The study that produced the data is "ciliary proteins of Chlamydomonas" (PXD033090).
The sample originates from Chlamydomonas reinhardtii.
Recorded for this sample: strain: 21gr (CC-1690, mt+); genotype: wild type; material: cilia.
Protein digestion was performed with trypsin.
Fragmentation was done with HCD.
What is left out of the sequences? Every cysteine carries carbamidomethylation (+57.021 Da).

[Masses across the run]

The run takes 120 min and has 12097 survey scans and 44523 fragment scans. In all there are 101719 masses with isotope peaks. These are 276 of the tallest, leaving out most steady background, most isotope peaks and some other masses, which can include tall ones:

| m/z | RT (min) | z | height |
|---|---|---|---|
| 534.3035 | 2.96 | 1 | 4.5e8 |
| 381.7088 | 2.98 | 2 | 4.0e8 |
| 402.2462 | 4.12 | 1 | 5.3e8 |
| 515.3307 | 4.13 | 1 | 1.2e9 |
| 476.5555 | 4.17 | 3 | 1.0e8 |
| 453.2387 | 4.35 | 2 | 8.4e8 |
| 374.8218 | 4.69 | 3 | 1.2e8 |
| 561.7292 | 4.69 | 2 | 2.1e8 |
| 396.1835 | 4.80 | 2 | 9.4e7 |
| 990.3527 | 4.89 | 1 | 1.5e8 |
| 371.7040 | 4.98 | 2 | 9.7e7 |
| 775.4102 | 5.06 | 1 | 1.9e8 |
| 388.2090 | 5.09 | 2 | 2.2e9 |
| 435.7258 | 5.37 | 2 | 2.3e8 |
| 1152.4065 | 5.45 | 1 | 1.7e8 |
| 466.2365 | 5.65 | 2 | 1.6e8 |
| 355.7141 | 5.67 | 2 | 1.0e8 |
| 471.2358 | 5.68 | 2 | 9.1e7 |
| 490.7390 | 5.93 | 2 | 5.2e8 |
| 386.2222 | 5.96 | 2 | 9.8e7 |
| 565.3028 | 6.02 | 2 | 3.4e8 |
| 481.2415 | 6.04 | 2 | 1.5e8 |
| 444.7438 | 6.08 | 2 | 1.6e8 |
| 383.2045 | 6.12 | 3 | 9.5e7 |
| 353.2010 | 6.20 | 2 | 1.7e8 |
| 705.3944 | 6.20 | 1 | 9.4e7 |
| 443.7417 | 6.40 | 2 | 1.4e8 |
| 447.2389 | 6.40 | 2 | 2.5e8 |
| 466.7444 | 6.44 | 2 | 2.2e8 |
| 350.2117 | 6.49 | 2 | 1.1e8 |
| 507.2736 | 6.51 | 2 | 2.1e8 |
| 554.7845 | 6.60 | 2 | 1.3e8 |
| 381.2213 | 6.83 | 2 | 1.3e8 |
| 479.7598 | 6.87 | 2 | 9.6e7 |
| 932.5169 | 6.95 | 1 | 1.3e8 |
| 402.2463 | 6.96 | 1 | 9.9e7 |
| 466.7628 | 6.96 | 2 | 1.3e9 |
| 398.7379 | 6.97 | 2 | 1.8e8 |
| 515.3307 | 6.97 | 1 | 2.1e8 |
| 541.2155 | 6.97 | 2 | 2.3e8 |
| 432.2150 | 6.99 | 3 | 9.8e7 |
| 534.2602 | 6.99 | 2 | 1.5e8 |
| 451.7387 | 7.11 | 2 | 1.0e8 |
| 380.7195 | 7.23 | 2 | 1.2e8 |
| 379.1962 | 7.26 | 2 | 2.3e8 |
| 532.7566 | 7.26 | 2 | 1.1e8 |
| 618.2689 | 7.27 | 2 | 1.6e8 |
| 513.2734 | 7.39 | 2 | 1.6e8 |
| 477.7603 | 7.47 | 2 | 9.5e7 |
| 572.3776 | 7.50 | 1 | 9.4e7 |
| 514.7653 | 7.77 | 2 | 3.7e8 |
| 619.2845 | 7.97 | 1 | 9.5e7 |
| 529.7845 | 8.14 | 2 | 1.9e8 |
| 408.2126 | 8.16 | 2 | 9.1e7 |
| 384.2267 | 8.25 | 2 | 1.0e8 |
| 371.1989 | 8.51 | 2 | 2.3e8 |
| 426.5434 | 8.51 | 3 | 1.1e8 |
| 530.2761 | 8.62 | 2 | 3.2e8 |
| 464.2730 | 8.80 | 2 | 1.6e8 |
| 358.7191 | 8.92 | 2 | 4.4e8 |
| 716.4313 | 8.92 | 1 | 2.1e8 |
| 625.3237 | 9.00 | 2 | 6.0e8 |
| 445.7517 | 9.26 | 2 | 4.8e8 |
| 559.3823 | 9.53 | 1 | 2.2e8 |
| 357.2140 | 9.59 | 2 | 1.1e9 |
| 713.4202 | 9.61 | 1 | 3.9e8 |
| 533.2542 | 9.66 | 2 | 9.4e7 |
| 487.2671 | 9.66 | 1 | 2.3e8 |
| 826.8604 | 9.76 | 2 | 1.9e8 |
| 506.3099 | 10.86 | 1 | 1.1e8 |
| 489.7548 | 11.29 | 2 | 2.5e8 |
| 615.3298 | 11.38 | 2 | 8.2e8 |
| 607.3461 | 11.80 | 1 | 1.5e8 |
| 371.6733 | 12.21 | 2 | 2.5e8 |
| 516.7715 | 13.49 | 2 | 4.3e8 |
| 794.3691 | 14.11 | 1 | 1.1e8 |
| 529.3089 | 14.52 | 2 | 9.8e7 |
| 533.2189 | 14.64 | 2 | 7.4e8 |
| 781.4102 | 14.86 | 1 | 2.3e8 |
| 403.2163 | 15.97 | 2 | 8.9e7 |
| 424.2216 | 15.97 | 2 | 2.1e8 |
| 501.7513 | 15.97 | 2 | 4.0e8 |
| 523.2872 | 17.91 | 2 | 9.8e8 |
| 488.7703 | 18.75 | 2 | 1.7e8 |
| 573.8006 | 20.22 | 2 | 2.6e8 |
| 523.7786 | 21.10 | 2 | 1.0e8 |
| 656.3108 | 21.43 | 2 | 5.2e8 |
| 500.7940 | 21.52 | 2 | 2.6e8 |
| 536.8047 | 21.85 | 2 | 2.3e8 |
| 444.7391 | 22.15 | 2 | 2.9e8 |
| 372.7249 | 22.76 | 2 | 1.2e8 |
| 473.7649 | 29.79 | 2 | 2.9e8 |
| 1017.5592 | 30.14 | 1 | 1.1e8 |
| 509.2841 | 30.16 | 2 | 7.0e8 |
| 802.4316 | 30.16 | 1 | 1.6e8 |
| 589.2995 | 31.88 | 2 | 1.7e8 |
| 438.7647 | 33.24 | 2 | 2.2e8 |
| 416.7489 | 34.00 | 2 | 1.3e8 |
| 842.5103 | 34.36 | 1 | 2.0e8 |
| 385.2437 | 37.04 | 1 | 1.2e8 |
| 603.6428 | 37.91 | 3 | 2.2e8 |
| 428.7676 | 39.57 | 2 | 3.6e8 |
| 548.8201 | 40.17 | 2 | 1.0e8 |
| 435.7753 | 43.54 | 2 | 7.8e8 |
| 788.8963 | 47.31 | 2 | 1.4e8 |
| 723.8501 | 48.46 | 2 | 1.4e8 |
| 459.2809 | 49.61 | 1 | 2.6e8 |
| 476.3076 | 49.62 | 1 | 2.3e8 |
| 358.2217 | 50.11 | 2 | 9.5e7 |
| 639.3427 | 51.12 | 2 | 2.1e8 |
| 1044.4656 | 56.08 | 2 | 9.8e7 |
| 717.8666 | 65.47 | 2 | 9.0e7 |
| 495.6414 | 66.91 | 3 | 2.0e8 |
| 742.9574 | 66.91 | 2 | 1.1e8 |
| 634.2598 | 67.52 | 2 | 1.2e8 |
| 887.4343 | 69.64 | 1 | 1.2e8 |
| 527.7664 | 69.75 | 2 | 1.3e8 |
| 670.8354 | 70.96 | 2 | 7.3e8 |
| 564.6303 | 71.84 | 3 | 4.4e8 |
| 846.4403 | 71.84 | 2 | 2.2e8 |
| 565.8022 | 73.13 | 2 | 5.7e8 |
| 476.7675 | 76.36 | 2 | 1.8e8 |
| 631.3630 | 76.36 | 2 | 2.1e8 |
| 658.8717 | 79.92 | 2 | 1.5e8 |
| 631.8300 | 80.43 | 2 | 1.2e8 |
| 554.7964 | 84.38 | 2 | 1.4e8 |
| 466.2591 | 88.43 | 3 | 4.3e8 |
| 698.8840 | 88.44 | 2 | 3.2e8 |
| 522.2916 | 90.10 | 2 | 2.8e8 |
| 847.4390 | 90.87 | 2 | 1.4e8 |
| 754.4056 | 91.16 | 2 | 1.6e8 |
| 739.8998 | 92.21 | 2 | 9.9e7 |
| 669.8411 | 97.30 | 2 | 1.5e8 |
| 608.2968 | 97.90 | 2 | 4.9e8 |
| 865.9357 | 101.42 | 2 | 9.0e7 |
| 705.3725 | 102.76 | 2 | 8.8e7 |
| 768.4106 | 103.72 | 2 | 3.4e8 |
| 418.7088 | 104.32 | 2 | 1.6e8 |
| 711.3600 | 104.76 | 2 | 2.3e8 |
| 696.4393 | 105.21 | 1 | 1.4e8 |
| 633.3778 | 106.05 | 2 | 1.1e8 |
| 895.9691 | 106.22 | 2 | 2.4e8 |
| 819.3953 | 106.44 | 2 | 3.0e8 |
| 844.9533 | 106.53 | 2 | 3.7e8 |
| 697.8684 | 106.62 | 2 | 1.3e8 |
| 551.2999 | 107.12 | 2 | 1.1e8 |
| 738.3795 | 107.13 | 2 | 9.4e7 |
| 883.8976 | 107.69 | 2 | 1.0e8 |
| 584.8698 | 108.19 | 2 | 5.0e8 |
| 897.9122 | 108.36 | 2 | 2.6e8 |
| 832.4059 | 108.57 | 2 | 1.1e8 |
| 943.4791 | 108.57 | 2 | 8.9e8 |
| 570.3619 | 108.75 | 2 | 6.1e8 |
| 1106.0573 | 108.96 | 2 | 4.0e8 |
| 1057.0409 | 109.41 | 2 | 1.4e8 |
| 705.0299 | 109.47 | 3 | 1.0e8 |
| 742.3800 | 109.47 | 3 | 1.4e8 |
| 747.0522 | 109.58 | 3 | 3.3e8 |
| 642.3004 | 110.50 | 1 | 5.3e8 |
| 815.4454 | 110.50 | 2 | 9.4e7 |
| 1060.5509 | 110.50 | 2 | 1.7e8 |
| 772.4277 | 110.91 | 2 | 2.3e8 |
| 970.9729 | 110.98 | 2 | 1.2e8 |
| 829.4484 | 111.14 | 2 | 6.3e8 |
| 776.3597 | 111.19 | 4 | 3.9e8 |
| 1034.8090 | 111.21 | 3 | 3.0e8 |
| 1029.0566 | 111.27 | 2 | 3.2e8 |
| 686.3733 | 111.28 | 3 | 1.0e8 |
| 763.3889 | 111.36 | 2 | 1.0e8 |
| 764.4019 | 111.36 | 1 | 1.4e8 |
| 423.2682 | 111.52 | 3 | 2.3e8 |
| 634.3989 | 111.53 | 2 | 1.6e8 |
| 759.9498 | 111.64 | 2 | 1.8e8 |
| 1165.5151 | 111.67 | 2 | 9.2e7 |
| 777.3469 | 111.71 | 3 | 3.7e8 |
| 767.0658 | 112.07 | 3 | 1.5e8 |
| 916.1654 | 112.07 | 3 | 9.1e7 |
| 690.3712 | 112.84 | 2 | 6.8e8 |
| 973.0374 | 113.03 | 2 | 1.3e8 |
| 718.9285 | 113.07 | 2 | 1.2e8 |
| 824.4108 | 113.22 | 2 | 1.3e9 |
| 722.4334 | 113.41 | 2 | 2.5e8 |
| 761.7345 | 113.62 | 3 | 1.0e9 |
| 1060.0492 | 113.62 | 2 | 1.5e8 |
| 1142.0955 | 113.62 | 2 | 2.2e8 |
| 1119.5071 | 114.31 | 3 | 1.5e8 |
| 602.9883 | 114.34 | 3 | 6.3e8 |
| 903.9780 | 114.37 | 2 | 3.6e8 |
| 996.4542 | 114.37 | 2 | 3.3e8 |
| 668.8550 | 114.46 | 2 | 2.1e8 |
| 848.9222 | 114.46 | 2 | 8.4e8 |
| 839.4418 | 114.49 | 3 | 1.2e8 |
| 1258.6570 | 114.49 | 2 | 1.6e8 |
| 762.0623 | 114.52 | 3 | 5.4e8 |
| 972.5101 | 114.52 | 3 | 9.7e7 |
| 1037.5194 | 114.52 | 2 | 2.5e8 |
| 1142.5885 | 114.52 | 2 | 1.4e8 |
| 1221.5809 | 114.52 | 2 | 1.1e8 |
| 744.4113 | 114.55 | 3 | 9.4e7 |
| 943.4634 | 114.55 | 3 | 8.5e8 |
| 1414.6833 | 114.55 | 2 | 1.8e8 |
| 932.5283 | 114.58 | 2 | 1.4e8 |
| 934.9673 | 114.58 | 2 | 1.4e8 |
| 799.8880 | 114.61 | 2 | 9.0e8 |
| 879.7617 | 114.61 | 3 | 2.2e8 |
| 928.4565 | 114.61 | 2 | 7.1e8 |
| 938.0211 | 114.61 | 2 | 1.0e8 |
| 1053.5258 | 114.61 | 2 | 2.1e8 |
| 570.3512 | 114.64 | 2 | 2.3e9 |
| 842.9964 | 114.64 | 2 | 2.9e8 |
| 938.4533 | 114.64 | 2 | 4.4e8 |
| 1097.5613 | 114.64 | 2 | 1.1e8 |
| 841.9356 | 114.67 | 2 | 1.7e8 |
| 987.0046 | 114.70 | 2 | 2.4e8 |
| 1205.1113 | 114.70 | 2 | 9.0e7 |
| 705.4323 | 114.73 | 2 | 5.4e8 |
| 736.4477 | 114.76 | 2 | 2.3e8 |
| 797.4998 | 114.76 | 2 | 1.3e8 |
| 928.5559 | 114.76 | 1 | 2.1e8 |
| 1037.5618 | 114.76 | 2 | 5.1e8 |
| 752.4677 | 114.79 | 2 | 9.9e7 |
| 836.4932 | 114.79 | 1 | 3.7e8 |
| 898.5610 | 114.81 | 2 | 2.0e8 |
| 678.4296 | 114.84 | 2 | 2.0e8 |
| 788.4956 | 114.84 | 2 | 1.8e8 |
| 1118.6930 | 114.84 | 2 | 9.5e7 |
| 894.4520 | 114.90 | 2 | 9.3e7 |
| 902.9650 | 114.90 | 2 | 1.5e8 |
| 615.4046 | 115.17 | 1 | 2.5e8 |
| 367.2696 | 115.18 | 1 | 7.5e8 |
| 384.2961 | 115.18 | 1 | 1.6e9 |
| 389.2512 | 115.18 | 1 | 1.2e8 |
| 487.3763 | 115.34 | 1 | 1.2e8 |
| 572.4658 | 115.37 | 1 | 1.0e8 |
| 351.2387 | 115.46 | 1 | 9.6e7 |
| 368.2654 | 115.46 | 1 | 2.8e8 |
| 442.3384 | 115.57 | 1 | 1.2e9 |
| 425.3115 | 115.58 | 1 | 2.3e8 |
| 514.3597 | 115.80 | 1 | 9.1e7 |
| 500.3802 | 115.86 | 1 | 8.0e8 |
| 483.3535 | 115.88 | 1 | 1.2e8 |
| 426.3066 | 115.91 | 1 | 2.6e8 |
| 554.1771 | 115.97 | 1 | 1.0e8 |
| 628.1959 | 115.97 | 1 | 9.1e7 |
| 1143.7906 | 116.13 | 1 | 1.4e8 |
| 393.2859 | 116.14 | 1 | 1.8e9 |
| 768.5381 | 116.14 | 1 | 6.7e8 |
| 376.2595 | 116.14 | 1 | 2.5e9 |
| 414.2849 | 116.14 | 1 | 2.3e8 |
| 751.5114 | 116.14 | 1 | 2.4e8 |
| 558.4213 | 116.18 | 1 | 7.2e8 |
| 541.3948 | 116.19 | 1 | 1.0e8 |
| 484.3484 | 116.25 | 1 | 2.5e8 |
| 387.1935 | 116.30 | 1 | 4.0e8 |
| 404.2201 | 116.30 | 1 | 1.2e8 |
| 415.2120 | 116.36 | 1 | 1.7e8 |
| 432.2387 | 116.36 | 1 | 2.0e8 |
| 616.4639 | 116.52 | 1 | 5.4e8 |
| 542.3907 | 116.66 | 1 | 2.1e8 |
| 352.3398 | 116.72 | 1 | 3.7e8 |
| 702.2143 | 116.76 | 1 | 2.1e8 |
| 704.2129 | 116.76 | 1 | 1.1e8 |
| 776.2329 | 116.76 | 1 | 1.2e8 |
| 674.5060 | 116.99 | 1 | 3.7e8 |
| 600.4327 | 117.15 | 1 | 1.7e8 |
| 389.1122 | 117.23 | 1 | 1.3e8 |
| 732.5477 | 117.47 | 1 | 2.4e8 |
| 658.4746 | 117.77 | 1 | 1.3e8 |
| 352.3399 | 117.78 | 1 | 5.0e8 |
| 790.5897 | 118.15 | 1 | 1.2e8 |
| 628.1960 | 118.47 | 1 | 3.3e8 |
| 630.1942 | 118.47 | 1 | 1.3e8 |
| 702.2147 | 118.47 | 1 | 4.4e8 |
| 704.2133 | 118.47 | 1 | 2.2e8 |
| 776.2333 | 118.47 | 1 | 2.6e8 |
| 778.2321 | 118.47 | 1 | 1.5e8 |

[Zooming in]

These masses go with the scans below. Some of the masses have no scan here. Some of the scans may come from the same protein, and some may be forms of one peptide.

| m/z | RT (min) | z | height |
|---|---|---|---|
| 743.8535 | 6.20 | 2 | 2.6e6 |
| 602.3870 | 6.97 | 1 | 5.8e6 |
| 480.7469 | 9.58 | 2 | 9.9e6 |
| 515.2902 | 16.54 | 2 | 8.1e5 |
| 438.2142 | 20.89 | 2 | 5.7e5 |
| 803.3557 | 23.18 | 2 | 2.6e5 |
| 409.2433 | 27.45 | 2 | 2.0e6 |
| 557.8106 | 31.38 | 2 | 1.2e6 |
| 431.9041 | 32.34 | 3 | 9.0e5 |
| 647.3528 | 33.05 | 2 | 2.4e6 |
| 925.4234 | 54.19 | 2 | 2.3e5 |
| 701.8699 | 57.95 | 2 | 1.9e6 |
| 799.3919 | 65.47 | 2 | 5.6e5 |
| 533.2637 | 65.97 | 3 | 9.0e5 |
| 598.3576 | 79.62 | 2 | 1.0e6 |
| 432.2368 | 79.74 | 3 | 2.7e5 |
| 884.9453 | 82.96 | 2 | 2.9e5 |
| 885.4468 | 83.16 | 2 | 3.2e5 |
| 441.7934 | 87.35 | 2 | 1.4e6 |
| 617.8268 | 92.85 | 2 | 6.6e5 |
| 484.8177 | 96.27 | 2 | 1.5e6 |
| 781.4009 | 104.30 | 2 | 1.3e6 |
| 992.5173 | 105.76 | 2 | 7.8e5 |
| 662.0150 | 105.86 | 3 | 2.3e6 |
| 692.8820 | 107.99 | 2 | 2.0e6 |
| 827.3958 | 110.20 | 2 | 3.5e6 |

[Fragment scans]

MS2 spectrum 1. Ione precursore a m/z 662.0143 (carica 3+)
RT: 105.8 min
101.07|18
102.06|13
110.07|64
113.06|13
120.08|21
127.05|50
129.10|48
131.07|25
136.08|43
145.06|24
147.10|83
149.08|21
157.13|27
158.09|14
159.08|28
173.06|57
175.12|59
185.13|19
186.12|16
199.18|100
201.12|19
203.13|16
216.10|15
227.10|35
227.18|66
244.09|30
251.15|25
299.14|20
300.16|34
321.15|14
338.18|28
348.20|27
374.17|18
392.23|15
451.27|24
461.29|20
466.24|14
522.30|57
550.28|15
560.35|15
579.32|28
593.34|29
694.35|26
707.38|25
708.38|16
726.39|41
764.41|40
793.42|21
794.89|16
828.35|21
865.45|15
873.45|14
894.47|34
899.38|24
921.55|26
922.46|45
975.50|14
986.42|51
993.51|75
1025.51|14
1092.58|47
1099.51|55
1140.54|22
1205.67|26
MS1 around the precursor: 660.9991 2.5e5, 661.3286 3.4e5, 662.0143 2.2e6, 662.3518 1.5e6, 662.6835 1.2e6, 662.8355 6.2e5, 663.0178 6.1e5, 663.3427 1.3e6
Annotated peaks: 175.12 (y1) | 338.18 (y2) | 451.27 (y3) | 522.30 (y4) | 593.34 (y5) | 707.38 (y6) | 764.41 (y7) | 865.45 (y8) | 993.51 (y10) | 1092.58 (y11) | 1205.67 (y12) | 173.06 (b2) | 244.09 (b3) | 158.09 (y1-NH3) | 321.15 (y2-NH3) | 975.50 (y10-H2O) | 145.06 (a2) | 216.10 (a3) | 348.20 (int PLH) | 461.29 (int PLHL) | 560.35 (int PLHLV) | 110.07 (imm H) | 136.08 (imm Y)
Best hit: GDASTPLHLVAGTGNAAIYR (0.99)

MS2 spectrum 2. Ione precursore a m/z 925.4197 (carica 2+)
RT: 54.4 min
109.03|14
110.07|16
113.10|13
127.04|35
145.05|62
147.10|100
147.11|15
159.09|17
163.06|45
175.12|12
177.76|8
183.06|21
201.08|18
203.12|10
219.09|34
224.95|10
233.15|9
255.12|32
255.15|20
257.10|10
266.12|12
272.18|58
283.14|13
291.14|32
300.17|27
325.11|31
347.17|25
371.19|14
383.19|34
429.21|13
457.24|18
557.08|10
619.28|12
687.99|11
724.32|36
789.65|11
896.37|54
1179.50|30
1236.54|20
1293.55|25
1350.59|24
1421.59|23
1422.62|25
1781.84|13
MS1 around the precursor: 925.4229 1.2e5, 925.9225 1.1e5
Annotated peaks: 175.12 (y1) | 724.32 (y8) | 896.37 (y10) | 1179.50 (y13) | 1236.54 (y14) | 1293.55 (y15) | 1350.59 (y16) | 300.17 (b2) | 429.21 (b3) | 272.18 (a2) | 371.19 (int LEAG) | 159.09 (imm W)
Best hit: WLEAGGGPSVGDGSSSGSSR (0.90)

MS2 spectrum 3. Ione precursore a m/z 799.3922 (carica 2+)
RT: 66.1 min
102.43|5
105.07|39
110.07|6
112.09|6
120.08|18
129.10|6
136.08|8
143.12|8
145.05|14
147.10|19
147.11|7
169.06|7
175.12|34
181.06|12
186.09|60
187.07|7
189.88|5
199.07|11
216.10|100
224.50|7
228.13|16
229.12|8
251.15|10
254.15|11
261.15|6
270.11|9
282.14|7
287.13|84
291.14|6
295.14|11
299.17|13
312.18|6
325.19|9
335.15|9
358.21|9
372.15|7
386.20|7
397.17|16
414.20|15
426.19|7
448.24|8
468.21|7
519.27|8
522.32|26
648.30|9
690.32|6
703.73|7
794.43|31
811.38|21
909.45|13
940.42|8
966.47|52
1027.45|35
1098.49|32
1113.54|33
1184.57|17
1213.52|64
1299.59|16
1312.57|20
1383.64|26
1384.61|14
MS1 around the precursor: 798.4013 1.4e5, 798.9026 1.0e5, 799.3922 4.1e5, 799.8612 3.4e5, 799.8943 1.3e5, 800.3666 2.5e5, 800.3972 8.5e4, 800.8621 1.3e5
Annotated peaks: 175.12 (y1) | 312.18 (y2) | 522.32 (y4) | 794.43 (y8) | 909.45 (y9) | 966.47 (y10) | 1113.54 (y11) | 1184.57 (y12) | 1299.59 (y13) | 186.09 (b2) | 299.17 (b3) | 414.20 (b4) | 169.06 (b2-NH3) | 282.14 (b3-NH3) | 397.17 (b4-NH3) | 468.21 (b5-NH3) | 110.07 (imm H) | 112.09 (imm R-NH3) | 120.08 (imm F)
Best hit: ANLDAFGDGGSAPLHR (0.99)
Likely interfering peptide: SQAVDASEYEALCR (2+), giving 216.10 (b2) | 287.13 (b3) | 335.15 (y2) | 386.20 (b4) | 448.24 (y3) | 519.27 (y4) | 811.38 (y6) | 940.42 (y7) | 1027.45 (y8) | 1098.49 (y9) | 1213.52 (y10)

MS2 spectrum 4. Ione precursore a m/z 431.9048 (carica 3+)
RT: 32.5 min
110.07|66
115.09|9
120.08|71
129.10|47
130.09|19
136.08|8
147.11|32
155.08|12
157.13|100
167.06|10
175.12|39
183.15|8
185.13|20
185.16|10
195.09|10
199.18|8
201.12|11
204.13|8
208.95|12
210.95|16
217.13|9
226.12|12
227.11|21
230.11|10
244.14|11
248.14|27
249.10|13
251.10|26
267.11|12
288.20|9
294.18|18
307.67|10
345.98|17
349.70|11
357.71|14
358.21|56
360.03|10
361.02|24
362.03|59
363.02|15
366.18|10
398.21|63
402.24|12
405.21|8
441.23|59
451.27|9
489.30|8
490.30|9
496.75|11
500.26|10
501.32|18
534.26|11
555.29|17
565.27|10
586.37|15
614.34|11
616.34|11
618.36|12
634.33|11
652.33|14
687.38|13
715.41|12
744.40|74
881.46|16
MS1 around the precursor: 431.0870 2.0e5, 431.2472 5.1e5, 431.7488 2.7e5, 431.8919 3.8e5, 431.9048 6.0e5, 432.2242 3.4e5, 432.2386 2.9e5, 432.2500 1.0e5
Annotated peaks: 175.12 (y1) | 288.20 (y2) | 402.24 (y3) | 501.32 (y4) | 616.34 (y5) | 687.38 (y6) | 744.40 (y7) | 881.46 (y8) | 441.23 (y8++) | 555.29 (y10++) | 185.13 (b2) | 496.75 (y9-H2O++) | 157.13 (a2) | 366.18 (int VEH) | 110.07 (imm H)
Best hit: ALVEHGADVNLR (0.99)

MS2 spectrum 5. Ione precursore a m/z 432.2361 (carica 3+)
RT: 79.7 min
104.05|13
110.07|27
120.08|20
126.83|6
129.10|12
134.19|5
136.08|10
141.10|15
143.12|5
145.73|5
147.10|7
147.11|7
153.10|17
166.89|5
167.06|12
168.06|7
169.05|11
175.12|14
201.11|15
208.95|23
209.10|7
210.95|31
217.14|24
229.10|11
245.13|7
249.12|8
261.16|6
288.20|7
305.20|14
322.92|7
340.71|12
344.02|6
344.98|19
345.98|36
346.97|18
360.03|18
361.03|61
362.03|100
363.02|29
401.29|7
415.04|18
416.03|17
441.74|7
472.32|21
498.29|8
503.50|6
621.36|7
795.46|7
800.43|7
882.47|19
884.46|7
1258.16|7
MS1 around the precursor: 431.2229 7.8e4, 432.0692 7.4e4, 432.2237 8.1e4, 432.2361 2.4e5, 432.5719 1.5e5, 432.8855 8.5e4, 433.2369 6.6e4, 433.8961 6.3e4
Annotated peaks: 175.12 (y1) | 288.20 (y2) | 401.29 (y3) | 472.32 (y4) | 305.20 (y5++) | 340.71 (y6++) | 882.47 (y8) | 441.74 (y8++) | 498.29 (y9++) | 141.10 (a2) | 104.05 (imm M) | 110.07 (imm H)
Best hit: APMLSDAHALLR (0.99)

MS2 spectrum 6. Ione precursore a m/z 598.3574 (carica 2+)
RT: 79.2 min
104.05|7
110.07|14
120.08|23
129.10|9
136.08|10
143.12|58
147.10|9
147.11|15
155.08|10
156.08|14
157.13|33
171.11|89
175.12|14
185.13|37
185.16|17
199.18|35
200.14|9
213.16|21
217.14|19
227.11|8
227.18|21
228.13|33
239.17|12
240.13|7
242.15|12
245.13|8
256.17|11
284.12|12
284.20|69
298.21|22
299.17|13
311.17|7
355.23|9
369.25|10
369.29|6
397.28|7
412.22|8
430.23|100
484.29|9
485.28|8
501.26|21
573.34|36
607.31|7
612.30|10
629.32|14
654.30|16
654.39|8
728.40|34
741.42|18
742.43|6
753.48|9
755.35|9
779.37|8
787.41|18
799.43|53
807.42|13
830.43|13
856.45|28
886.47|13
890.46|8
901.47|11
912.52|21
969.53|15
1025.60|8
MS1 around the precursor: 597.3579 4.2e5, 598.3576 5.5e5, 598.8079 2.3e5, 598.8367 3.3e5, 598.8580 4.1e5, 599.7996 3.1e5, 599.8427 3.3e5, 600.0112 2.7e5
Annotated peaks: 147.11 (y1) | 430.23 (y4) | 629.32 (y6) | 728.40 (y7) | 799.43 (y8) | 912.52 (y9) | 1025.60 (y10) | 171.11 (b2) | 284.20 (b3) | 397.28 (b4) | 129.10 (y1-H2O) | 412.22 (y4-H2O) | 612.30 (y6-NH3) | 143.12 (a2) | 369.29 (a4) | 155.08 (int PG) | 157.13 (int LA-CO) | 185.13 (int LA) | 185.16 (int VL-CO) | 199.18 (int LL-CO) | 200.14 (int VQ-CO) | 213.16 (int VL) | 227.18 (int LL) | 228.13 (int VQ) | 284.12 (int PGE) | 298.21 (int LLA) | 299.17 (int AVQ)
Best hit: AVLLAVQAPGEK (0.99)

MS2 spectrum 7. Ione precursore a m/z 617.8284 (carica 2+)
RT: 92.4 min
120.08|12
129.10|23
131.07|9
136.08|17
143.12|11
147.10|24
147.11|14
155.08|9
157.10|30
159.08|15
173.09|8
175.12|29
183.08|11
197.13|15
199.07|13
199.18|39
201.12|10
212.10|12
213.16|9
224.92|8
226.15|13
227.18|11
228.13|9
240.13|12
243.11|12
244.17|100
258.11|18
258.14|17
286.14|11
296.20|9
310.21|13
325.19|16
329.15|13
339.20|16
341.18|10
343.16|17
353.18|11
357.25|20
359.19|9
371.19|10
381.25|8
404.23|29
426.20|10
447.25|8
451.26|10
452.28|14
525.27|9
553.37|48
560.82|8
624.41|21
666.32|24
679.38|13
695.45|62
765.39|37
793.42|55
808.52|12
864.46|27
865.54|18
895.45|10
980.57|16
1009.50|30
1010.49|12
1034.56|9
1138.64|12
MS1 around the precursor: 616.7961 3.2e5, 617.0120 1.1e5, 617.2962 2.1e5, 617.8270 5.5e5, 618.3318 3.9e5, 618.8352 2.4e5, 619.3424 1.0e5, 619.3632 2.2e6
Annotated peaks: 175.12 (y1) | 404.23 (y4) | 666.32 (y6) | 765.39 (y7) | 864.46 (y8) | 1034.56 (y10) | 258.11 (b3) | 371.19 (b4) | 183.08 (b2-H2O) | 353.18 (b4-H2O) | 173.09 (a2) | 120.08 (imm F)
Best hit: EAGLVVFDAASR (0.99)
Likely interfering peptide: LINSELDYIR (2+), giving 227.18 (b2) | 451.26 (y3) | 679.38 (y5) | 895.45 (y7) | 1009.50 (y8)

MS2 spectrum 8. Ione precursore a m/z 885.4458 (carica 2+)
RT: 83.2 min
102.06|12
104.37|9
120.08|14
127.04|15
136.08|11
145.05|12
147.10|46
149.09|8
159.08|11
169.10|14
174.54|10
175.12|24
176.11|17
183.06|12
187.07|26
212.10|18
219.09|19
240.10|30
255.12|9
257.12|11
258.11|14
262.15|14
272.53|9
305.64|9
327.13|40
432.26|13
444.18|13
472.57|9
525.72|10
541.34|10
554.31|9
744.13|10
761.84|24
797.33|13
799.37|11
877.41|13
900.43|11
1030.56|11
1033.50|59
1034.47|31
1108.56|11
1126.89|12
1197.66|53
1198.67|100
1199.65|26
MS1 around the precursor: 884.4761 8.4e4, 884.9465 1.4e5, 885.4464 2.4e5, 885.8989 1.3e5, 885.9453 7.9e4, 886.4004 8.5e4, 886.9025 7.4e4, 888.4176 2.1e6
Annotated peaks: 175.12 (y1) | 262.15 (y2) | 432.26 (y4) | 1197.66 (y12) | 187.07 (b2) | 444.18 (b4) | 797.33 (b8) | 159.08 (a2) | 102.06 (imm E) | 1198.67 (y12 iso1)
Best hit: DAEQQPAGELQAVAVSR as its M+1 isotope (0.80)

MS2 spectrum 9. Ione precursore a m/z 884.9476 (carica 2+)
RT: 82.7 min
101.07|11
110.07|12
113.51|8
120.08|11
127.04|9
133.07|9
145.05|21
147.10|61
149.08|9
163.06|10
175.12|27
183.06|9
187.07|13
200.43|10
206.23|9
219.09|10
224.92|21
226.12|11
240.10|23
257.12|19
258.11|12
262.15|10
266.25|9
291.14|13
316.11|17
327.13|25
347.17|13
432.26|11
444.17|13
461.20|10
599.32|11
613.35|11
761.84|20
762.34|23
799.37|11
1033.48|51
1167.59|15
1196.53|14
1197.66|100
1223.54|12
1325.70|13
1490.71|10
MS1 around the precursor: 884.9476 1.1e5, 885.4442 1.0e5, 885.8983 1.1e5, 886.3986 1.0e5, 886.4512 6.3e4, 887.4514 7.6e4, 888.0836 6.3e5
Annotated peaks: 175.12 (y1) | 262.15 (y2) | 432.26 (y4) | 1197.66 (y12) | 599.32 (y12++) | 1325.70 (y13) | 187.07 (b2) | 316.11 (b3) | 444.17 (b4) | 1490.71 (b15-NH3) | 226.12 (int PAG) | 240.10 (int AGE-H2O) | 258.11 (int AGE) | 101.07 (imm Q)
Best hit: DAEQQPAGELQAVAVSR (0.90)

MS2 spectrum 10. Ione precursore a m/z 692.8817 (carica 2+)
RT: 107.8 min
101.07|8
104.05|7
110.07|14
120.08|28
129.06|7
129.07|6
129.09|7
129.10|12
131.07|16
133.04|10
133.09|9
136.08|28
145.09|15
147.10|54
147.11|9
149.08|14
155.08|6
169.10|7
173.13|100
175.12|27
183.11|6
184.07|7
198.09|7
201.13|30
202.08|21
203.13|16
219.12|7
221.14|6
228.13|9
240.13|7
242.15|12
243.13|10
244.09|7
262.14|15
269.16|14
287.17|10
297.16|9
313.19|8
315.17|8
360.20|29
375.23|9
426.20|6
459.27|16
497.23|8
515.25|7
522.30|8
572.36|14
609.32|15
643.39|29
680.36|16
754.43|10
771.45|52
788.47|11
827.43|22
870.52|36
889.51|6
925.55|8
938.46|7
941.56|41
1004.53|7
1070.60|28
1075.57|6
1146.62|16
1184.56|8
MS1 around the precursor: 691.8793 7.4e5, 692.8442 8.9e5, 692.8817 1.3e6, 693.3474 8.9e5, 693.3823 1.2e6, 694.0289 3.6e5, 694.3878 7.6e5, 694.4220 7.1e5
Annotated peaks: 175.12 (y1) | 360.20 (y3) | 459.27 (y4) | 572.36 (y5) | 643.39 (y6) | 771.45 (y7) | 870.52 (y8) | 941.56 (y9) | 1070.60 (y10) | 202.08 (b3) | 315.17 (b4) | 515.25 (b6) | 754.43 (y7-NH3) | 184.07 (b3-H2O) | 297.16 (b4-H2O) | 426.20 (b5-H2O) | 497.23 (b6-H2O) | 287.17 (a4) | 313.19 (int QAL) | 101.07 (imm Q)
Best hit: GGSLEAVQALVGQR (0.99)

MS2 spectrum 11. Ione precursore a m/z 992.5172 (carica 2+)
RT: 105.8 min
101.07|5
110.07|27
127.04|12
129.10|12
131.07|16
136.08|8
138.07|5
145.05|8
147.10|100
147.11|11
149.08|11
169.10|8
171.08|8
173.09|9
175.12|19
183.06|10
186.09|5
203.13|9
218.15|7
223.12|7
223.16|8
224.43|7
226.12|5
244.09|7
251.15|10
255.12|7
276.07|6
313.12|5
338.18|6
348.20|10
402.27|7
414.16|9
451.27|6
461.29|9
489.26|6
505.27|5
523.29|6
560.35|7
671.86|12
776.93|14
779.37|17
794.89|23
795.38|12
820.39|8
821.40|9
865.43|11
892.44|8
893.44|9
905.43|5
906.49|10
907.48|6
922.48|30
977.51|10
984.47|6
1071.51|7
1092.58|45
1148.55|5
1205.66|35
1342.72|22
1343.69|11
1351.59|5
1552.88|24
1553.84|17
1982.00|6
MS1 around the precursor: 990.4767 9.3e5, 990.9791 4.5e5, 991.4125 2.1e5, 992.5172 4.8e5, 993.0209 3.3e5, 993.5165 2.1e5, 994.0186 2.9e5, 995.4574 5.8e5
The same neutral mass as scan 1, at another charge and at about the same time. Recurring here: scan 1's b3, y1, y2, y3, y11 and y12.
Annotated peaks: 175.12 (y1) | 338.18 (y2) | 451.27 (y3) | 922.48 (y9) | 1092.58 (y11) | 1205.66 (y12) | 1342.72 (y13) | 671.86 (y13++) | 1552.88 (y15) | 776.93 (y15++) | 906.49 (y18++) | 244.09 (b3) | 779.37 (b8) | 892.44 (b9) | 505.27 (y4-NH3) | 905.43 (y9-NH3) | 313.12 (b4-H2O) | 414.16 (b5-H2O) | 348.20 (int PLH) | 461.29 (int PLHL) | 560.35 (int PLHLV) | 110.07 (imm H) | 136.08 (imm Y)
Best hit: GDASTPLHLVAGTGNAAIYR (0.99)

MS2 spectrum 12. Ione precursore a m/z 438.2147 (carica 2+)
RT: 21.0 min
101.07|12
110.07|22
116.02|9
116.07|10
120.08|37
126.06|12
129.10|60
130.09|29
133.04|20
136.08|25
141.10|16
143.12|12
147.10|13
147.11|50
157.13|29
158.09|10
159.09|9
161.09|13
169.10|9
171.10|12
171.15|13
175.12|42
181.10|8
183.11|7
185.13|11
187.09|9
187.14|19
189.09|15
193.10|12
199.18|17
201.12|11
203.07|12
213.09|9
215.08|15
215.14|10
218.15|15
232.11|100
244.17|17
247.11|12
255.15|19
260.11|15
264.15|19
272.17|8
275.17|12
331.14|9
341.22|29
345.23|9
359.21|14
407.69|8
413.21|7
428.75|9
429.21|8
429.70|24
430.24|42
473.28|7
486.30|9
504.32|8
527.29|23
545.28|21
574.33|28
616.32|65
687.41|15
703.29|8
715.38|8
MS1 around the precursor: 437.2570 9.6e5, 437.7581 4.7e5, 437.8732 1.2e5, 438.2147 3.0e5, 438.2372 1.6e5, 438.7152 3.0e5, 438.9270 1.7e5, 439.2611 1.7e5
Annotated peaks: 175.12 (y1) | 272.17 (y2) | 359.21 (y3) | 545.28 (y4) | 616.32 (y5) | 715.38 (y6) | 260.11 (b2) | 331.14 (b3) | 158.09 (y1-NH3) | 255.15 (y2-NH3) | 133.04 (a1) | 232.11 (a2) | 429.21 (precursor-H2O++) | 429.70 (precursor-NH3++) | 159.09 (imm W)
Best hit: CVAWSPR (0.99)

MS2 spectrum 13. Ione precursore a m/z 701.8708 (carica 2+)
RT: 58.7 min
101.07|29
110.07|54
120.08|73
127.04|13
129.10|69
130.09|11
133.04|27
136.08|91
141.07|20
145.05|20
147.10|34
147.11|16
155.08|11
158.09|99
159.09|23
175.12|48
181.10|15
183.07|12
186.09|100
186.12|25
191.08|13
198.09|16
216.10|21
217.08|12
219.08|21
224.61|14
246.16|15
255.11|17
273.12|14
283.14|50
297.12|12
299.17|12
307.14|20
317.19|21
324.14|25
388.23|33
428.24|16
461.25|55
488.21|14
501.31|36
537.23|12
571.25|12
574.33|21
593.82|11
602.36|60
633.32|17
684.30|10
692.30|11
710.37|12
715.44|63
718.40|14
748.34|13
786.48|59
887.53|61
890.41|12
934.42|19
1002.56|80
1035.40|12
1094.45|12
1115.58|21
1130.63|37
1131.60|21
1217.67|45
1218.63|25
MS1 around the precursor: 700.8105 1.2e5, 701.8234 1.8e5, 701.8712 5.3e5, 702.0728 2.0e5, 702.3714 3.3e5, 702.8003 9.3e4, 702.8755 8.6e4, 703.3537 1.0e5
Annotated peaks: 175.12 (y1) | 246.16 (y2) | 317.19 (y3) | 388.23 (y4) | 501.31 (y5) | 602.36 (y6) | 715.44 (y7) | 786.48 (y8) | 887.53 (y9) | 1002.56 (y10) | 186.09 (b2) | 273.12 (b3) | 255.11 (b3-H2O) | 158.09 (a2) | 198.09 (int SQ-H2O) | 216.10 (int SQ) | 217.08 (int DT) | 101.07 (imm Q)
Best hit: NASQDTALTLAAAR (0.99)
Likely interfering peptide: FYCWDTAGQEK (2+), giving 147.11 (y1) | 633.32 (y6) | 748.34 (y7) | 934.42 (y8) | 1094.45 (y9)

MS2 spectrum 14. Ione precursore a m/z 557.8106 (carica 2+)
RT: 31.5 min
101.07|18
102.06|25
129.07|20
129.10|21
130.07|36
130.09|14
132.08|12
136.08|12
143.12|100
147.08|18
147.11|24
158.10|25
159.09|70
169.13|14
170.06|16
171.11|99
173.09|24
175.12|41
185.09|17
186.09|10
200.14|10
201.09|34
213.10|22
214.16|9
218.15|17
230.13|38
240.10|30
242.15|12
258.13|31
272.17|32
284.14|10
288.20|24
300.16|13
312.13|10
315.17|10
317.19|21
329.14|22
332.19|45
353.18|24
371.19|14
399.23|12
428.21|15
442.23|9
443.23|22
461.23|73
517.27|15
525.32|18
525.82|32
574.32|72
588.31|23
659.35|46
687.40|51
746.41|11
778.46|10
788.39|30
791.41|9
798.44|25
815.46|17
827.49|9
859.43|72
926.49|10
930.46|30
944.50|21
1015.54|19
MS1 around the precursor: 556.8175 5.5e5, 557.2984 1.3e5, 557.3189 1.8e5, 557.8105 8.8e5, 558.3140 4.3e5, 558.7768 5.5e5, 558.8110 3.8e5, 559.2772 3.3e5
Annotated peaks: 147.11 (y1) | 218.15 (y2) | 332.19 (y3) | 461.23 (y4) | 574.32 (y5) | 687.40 (y6) | 815.46 (y7) | 944.50 (y8) | 1015.54 (y9) | 171.11 (b2) | 300.16 (b3) | 428.21 (b4) | 129.10 (y1-H2O) | 130.09 (y1-NH3) | 200.14 (y2-H2O) | 315.17 (y3-NH3) | 443.23 (y4-H2O) | 798.44 (y7-NH3) | 399.23 (y7-H2O++) | 926.49 (y8-H2O) | 143.12 (a2) | 329.14 (int AEQ) | 353.18 (int EQL-H2O) | 371.19 (int EQL) | 442.23 (int AEQL) | 101.07 (imm Q) | 102.06 (imm E)
Best hit: VAEQLIENAK (0.99)
Likely interfering peptide: WAAEAAAEAAR (2+), giving 175.12 (y1) | 317.19 (y3) | 517.27 (y5) | 588.31 (y6) | 659.35 (y7) | 788.39 (y8) | 859.43 (y9) | 930.46 (y10)

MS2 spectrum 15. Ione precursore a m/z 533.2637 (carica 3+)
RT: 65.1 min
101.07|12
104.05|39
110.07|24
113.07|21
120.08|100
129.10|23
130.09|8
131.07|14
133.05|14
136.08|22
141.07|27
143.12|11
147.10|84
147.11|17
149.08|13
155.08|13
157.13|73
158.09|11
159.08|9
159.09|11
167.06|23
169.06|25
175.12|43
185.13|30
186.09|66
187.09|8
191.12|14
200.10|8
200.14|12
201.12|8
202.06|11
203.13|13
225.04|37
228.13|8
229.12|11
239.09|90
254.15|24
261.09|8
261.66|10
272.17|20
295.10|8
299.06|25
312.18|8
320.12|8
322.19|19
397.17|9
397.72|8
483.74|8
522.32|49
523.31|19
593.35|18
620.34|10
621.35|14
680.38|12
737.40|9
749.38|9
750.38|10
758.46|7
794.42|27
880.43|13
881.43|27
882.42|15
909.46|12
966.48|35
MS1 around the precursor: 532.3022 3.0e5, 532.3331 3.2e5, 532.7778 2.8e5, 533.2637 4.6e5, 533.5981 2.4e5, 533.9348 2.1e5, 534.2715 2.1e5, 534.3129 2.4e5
Same neutral mass as scan 3, in a different charge state. Recurring here: scan 3's b2, y1, y2, y4, y8, y9 and y10.
Annotated peaks: 175.12 (y1) | 312.18 (y2) | 522.32 (y4) | 261.66 (y4++) | 593.35 (y5) | 680.38 (y6) | 737.40 (y7) | 794.42 (y8) | 397.72 (y8++) | 909.46 (y9) | 966.48 (y10) | 483.74 (y10++) | 186.09 (b2) | 169.06 (b2-NH3) | 397.17 (b4-NH3) | 158.09 (a2) | 320.12 (int FGD) | 110.07 (imm H) | 120.08 (imm F)
Best hit: ANLDAFGDGGSAPLHR (0.99)

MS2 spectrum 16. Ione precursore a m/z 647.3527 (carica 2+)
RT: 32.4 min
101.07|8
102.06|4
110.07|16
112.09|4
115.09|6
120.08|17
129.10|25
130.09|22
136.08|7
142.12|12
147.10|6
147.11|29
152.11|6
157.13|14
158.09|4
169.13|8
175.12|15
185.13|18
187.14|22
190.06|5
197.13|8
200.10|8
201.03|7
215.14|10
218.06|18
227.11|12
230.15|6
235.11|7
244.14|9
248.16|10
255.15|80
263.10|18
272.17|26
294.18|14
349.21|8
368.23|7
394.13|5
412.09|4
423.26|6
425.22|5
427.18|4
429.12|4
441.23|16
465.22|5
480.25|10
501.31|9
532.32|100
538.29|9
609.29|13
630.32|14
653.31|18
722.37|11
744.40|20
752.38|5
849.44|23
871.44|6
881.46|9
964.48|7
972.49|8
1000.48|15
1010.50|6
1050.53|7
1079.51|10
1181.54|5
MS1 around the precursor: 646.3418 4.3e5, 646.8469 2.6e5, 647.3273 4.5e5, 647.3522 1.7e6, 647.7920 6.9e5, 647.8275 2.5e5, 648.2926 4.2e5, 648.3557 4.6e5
Same neutral mass as scan 4, at another charge and at about the same time. The peaks in common include scan 4's b2, y1, y4, y7, y8 and y8++.
Annotated peaks: 175.12 (y1) | 501.31 (y4) | 744.40 (y7) | 881.46 (y8) | 441.23 (y8++) | 1010.50 (y9) | 185.13 (b2) | 158.09 (y1-NH3) | 157.13 (a2) | 102.06 (imm E) | 110.07 (imm H) | 112.09 (imm R-NH3)
Best hit: ALVEHGADVNLR (0.90)

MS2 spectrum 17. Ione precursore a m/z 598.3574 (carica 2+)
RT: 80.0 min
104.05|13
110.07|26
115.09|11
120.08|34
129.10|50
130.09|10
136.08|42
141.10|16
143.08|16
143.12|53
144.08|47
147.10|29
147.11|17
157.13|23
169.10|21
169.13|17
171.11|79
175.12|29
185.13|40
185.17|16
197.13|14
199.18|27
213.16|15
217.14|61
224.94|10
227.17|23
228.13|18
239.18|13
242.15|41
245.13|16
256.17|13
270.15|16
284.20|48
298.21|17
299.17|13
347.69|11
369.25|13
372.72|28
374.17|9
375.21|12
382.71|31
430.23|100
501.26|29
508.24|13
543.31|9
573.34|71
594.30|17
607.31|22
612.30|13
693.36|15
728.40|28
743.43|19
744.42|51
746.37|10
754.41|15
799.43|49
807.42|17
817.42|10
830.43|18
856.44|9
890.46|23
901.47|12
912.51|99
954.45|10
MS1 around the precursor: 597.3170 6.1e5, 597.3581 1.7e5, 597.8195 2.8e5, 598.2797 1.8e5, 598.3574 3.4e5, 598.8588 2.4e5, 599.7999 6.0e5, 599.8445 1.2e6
The same precursor as scan 6. Recurring here: that scan's b2, b3, y1, y4, y7, y8 and y9.
Annotated peaks: 147.11 (y1) | 430.23 (y4) | 501.26 (y5) | 728.40 (y7) | 799.43 (y8) | 912.51 (y9) | 171.11 (b2) | 284.20 (b3) | 129.10 (y1-H2O) | 130.09 (y1-NH3) | 612.30 (y6-NH3) | 143.12 (a2) | 298.21 (int LLA) | 299.17 (int AVQ)
Best hit: AVLLAVQAPGEK (0.99)

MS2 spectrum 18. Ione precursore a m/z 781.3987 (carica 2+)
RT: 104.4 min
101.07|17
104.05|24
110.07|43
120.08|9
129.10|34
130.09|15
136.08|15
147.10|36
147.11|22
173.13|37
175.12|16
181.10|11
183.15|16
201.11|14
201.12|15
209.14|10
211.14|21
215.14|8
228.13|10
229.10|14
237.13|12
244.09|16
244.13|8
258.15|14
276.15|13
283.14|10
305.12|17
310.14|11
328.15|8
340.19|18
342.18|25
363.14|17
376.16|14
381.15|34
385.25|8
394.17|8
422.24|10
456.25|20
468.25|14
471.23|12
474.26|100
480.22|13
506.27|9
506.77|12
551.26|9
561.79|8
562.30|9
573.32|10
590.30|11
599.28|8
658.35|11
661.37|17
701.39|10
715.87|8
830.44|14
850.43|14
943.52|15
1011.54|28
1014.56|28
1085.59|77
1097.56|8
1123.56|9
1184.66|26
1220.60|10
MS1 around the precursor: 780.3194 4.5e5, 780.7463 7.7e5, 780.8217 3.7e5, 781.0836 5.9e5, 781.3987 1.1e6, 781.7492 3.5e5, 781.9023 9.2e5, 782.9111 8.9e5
Annotated peaks: 147.11 (y1) | 276.15 (y2) | 474.26 (y4) | 573.32 (y5) | 850.43 (y7) | 1220.60 (y10) | 715.87 (y12++) | 229.10 (b2) | 342.18 (b3) | 471.23 (b4) | 599.28 (b5) | 129.10 (y1-H2O) | 130.09 (y1-NH3) | 258.15 (y2-H2O) | 456.25 (y4-H2O) | 658.35 (y11-H2O++) | 201.11 (a2) | 310.14 (int PTE-H2O) | 328.15 (int PTE) | 340.19 (int PLE) | 101.07 (imm Q) | 104.05 (imm M) | 136.08 (imm Y)
Best hit: MPLEQINYVPTEK (0.99)

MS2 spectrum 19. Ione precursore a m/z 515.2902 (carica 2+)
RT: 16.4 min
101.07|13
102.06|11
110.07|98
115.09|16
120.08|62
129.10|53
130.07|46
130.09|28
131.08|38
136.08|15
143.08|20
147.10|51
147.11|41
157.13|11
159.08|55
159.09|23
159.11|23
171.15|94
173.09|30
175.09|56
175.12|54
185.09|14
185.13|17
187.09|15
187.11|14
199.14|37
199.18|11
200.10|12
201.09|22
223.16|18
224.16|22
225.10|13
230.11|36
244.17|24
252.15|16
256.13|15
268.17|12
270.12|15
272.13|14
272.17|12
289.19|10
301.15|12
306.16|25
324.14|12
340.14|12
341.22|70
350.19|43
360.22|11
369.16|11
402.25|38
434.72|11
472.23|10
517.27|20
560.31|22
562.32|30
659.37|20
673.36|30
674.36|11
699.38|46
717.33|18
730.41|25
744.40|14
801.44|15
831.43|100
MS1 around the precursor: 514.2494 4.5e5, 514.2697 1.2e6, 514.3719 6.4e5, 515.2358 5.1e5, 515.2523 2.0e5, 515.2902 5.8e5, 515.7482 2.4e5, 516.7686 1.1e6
Annotated peaks: 175.12 (y1) | 402.25 (y4) | 517.27 (y5) | 673.36 (y7) | 744.40 (y8) | 831.43 (y9) | 199.14 (b2) | 268.17 (b3-H2O) | 171.15 (a2) | 272.13 (int GVD)
Best hit: VVSAGVDGAVR (0.99)

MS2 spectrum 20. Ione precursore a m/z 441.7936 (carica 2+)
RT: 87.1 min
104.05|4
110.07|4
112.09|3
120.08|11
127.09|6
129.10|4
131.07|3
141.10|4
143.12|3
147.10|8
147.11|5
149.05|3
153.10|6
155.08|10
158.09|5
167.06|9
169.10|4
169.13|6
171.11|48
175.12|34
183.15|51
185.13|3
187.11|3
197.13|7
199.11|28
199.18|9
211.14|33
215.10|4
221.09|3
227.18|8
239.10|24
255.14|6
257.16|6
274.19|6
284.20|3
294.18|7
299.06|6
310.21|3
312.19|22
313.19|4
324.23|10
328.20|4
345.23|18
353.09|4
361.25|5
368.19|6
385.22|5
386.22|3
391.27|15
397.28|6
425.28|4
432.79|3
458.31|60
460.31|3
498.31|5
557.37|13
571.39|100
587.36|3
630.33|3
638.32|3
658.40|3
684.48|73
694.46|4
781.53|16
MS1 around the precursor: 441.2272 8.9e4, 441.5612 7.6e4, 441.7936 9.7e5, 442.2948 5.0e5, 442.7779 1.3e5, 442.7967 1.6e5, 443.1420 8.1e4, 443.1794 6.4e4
Annotated peaks: 175.12 (y1) | 274.19 (y2) | 345.23 (y3) | 458.31 (y4) | 571.39 (y5) | 684.48 (y6) | 781.53 (y7) | 391.27 (y7++) | 199.11 (b2) | 312.19 (b3) | 425.28 (b4) | 158.09 (y1-NH3) | 257.16 (y2-NH3) | 328.20 (y3-NH3) | 294.18 (b3-H2O) | 171.11 (a2) | 284.20 (a3) | 397.28 (a4) | 432.79 (precursor-H2O++) | 183.15 (int PL-CO) | 185.13 (int LA) | 199.18 (int LL-CO) | 211.14 (int PL) | 227.18 (int LL) | 324.23 (int PLL) | 112.09 (imm R-NH3)
Best hit: TPLLLAVR (0.99)

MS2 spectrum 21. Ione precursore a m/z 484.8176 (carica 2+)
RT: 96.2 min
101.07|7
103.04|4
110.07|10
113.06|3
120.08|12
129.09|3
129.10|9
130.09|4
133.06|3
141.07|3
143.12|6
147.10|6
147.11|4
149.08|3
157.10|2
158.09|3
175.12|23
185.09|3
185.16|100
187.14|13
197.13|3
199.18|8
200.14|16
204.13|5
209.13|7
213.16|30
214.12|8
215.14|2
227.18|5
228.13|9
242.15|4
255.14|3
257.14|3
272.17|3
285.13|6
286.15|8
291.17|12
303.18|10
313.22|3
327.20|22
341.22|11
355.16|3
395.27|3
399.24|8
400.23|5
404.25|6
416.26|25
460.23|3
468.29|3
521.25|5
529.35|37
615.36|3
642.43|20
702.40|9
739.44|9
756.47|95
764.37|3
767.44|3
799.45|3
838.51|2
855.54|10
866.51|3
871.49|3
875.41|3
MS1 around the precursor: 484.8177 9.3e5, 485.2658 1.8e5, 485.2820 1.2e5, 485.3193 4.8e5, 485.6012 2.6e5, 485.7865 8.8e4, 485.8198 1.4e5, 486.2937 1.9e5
Annotated peaks: 175.12 (y1) | 303.18 (y2) | 416.26 (y3) | 529.35 (y4) | 642.43 (y5) | 756.47 (y6) | 855.54 (y7) | 213.16 (b2) | 327.20 (b3) | 158.09 (y1-NH3) | 286.15 (y2-NH3) | 399.24 (y3-NH3) | 739.44 (y6-NH3) | 838.51 (y7-NH3) | 185.16 (a2) | 199.18 (int LL-CO) | 200.14 (int NL-CO) | 214.12 (int VN) | 227.18 (int LL) | 228.13 (int NL) | 242.15 (int LQ) | 341.22 (int NLL) | 101.07 (imm Q)
Best hit: LVNLLLQR (0.99)

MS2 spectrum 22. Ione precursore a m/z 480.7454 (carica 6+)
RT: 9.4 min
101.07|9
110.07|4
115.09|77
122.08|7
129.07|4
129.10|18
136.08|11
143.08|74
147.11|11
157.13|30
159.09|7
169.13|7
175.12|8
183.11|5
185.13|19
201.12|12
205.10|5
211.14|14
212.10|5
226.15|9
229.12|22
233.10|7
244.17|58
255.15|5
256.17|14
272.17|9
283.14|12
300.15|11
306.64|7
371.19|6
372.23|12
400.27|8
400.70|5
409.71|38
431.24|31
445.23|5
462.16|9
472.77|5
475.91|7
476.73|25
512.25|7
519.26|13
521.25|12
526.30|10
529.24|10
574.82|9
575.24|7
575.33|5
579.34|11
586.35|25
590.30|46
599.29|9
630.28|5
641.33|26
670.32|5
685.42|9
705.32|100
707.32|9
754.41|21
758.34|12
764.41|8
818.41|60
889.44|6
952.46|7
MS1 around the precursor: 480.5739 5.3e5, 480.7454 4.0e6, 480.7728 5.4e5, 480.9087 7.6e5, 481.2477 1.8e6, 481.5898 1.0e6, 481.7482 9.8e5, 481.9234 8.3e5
Annotated peaks: no ion series assigned
Best hit: unidentified

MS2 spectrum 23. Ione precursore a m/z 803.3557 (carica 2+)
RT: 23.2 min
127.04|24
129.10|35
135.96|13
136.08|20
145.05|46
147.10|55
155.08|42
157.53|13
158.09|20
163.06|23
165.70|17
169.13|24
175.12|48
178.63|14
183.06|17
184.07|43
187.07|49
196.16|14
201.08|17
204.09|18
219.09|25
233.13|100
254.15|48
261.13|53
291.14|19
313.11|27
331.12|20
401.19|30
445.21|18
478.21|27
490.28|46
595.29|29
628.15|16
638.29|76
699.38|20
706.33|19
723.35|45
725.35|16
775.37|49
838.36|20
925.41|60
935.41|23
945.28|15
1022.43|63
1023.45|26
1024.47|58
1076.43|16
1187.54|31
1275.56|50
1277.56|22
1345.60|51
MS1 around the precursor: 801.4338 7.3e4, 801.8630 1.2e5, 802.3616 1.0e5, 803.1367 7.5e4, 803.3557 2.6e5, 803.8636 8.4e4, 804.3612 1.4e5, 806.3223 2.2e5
Annotated peaks: 478.21 (y4) | 775.37 (y7) | 935.41 (y8) | 1022.43 (y9) | 1275.56 (y12) | 638.29 (y12++) | 331.12 (b4) | 129.10 (y1-H2O) | 184.07 (b3-H2O) | 313.11 (b4-H2O) | 254.15 (int PGV)
Best hit: GSGEPGVSCPTVCGNK (0.90)
Likely interfering peptide: M[Oxidation]LGTYVSDQPHADR (2+), giving 175.12 (y1) | 261.13 (b2) | 595.29 (y5) | 723.35 (y6) | 925.41 (y8) | 1187.54 (y10)

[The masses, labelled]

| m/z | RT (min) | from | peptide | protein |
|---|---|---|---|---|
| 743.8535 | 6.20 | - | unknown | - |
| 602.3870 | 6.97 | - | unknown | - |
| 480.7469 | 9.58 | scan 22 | unknown | - |
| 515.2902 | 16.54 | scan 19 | VVSAGVDGAVR | Uncharacterized protein (A0A2K3D9D5) |
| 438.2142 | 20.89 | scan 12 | CVAWSPR | Uncharacterized protein (A0A2K3D9D5) |
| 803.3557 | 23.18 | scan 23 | GSGEPGVSCPTVCGNK | Uncharacterized protein (A0A2K3D9D5) |
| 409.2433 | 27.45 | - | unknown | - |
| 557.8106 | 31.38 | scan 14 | VAEQLIENAK | Uncharacterized protein (A0A2K3DTD6) |
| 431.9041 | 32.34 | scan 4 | ALVEHGADVNLR | Uncharacterized protein (A0A2K3DTD6) |
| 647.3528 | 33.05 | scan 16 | ALVEHGADVNLR | Uncharacterized protein (A0A2K3DTD6) |
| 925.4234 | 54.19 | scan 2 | WLEAGGGPSVGDGSSSGSSR | Uncharacterized protein (A0A2K3D9D5) |
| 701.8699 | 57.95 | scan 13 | NASQDTALTLAAAR | Uncharacterized protein (A0A2K3DTD6) |
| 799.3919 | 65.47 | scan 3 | ANLDAFGDGGSAPLHR | Uncharacterized protein (A0A2K3DTD6) |
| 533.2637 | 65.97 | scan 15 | ANLDAFGDGGSAPLHR | Uncharacterized protein (A0A2K3DTD6) |
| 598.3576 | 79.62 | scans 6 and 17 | AVLLAVQAPGEK | Uncharacterized protein (A0A2K3DTD6) |
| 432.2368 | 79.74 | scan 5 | APMLSDAHALLR | Uncharacterized protein (A0A2K3D9D5) |
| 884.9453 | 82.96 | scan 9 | DAEQQPAGELQAVAVSR | Uncharacterized protein (A0A2K3D9D5) |
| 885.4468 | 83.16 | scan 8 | DAEQQPAGELQAVAVSR as its M+1 isotope (uncertain) | Uncharacterized protein (A0A2K3D9D5), if the peptide is right |
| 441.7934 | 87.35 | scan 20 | TPLLLAVR | Uncharacterized protein (A0A2K3DTD6) |
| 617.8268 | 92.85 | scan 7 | EAGLVVFDAASR | Uncharacterized protein (A0A2K3D9D5) |
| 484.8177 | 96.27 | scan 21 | LVNLLLQR | Uncharacterized protein (A0A2K3DTD6) |
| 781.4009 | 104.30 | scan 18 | MPLEQINYVPTEK | Uncharacterized protein (A0A2K3DTD6) |
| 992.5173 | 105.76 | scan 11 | GDASTPLHLVAGTGNAAIYR | Uncharacterized protein (A0A2K3DTD6) |
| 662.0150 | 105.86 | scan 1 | GDASTPLHLVAGTGNAAIYR | Uncharacterized protein (A0A2K3DTD6) |
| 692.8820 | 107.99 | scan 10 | GGSLEAVQALVGQR | Uncharacterized protein (A0A2K3DTD6) |
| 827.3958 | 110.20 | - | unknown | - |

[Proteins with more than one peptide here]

- Scans 1, 3, 4, 6, 10, 11, 13, 14, 15, 16, 17, 18, 20 and 21: 10 peptides of Uncharacterized protein (CHLRE_04g217908v5, A0A2K3DTD6). These scans cover residues 1-13, 110-121, 371-382, 486-499, 1201-1210, 1322-1337, 1371-1390, 1450-1457, 1611-1624 and 1776-1783 of its 2782 residues.
- Scans 2, 5, 7, 9, 12, 19 and 23: 7 peptides of Uncharacterized protein (CHLRE_10g423600v5, A0A2K3D9D5). These scans cover residues 315-334, 509-524, 618-629, 1686-1692, 1830-1846, 2052-2063 and 2147-2157 of its 2169 residues. Scan 8 may belong here too.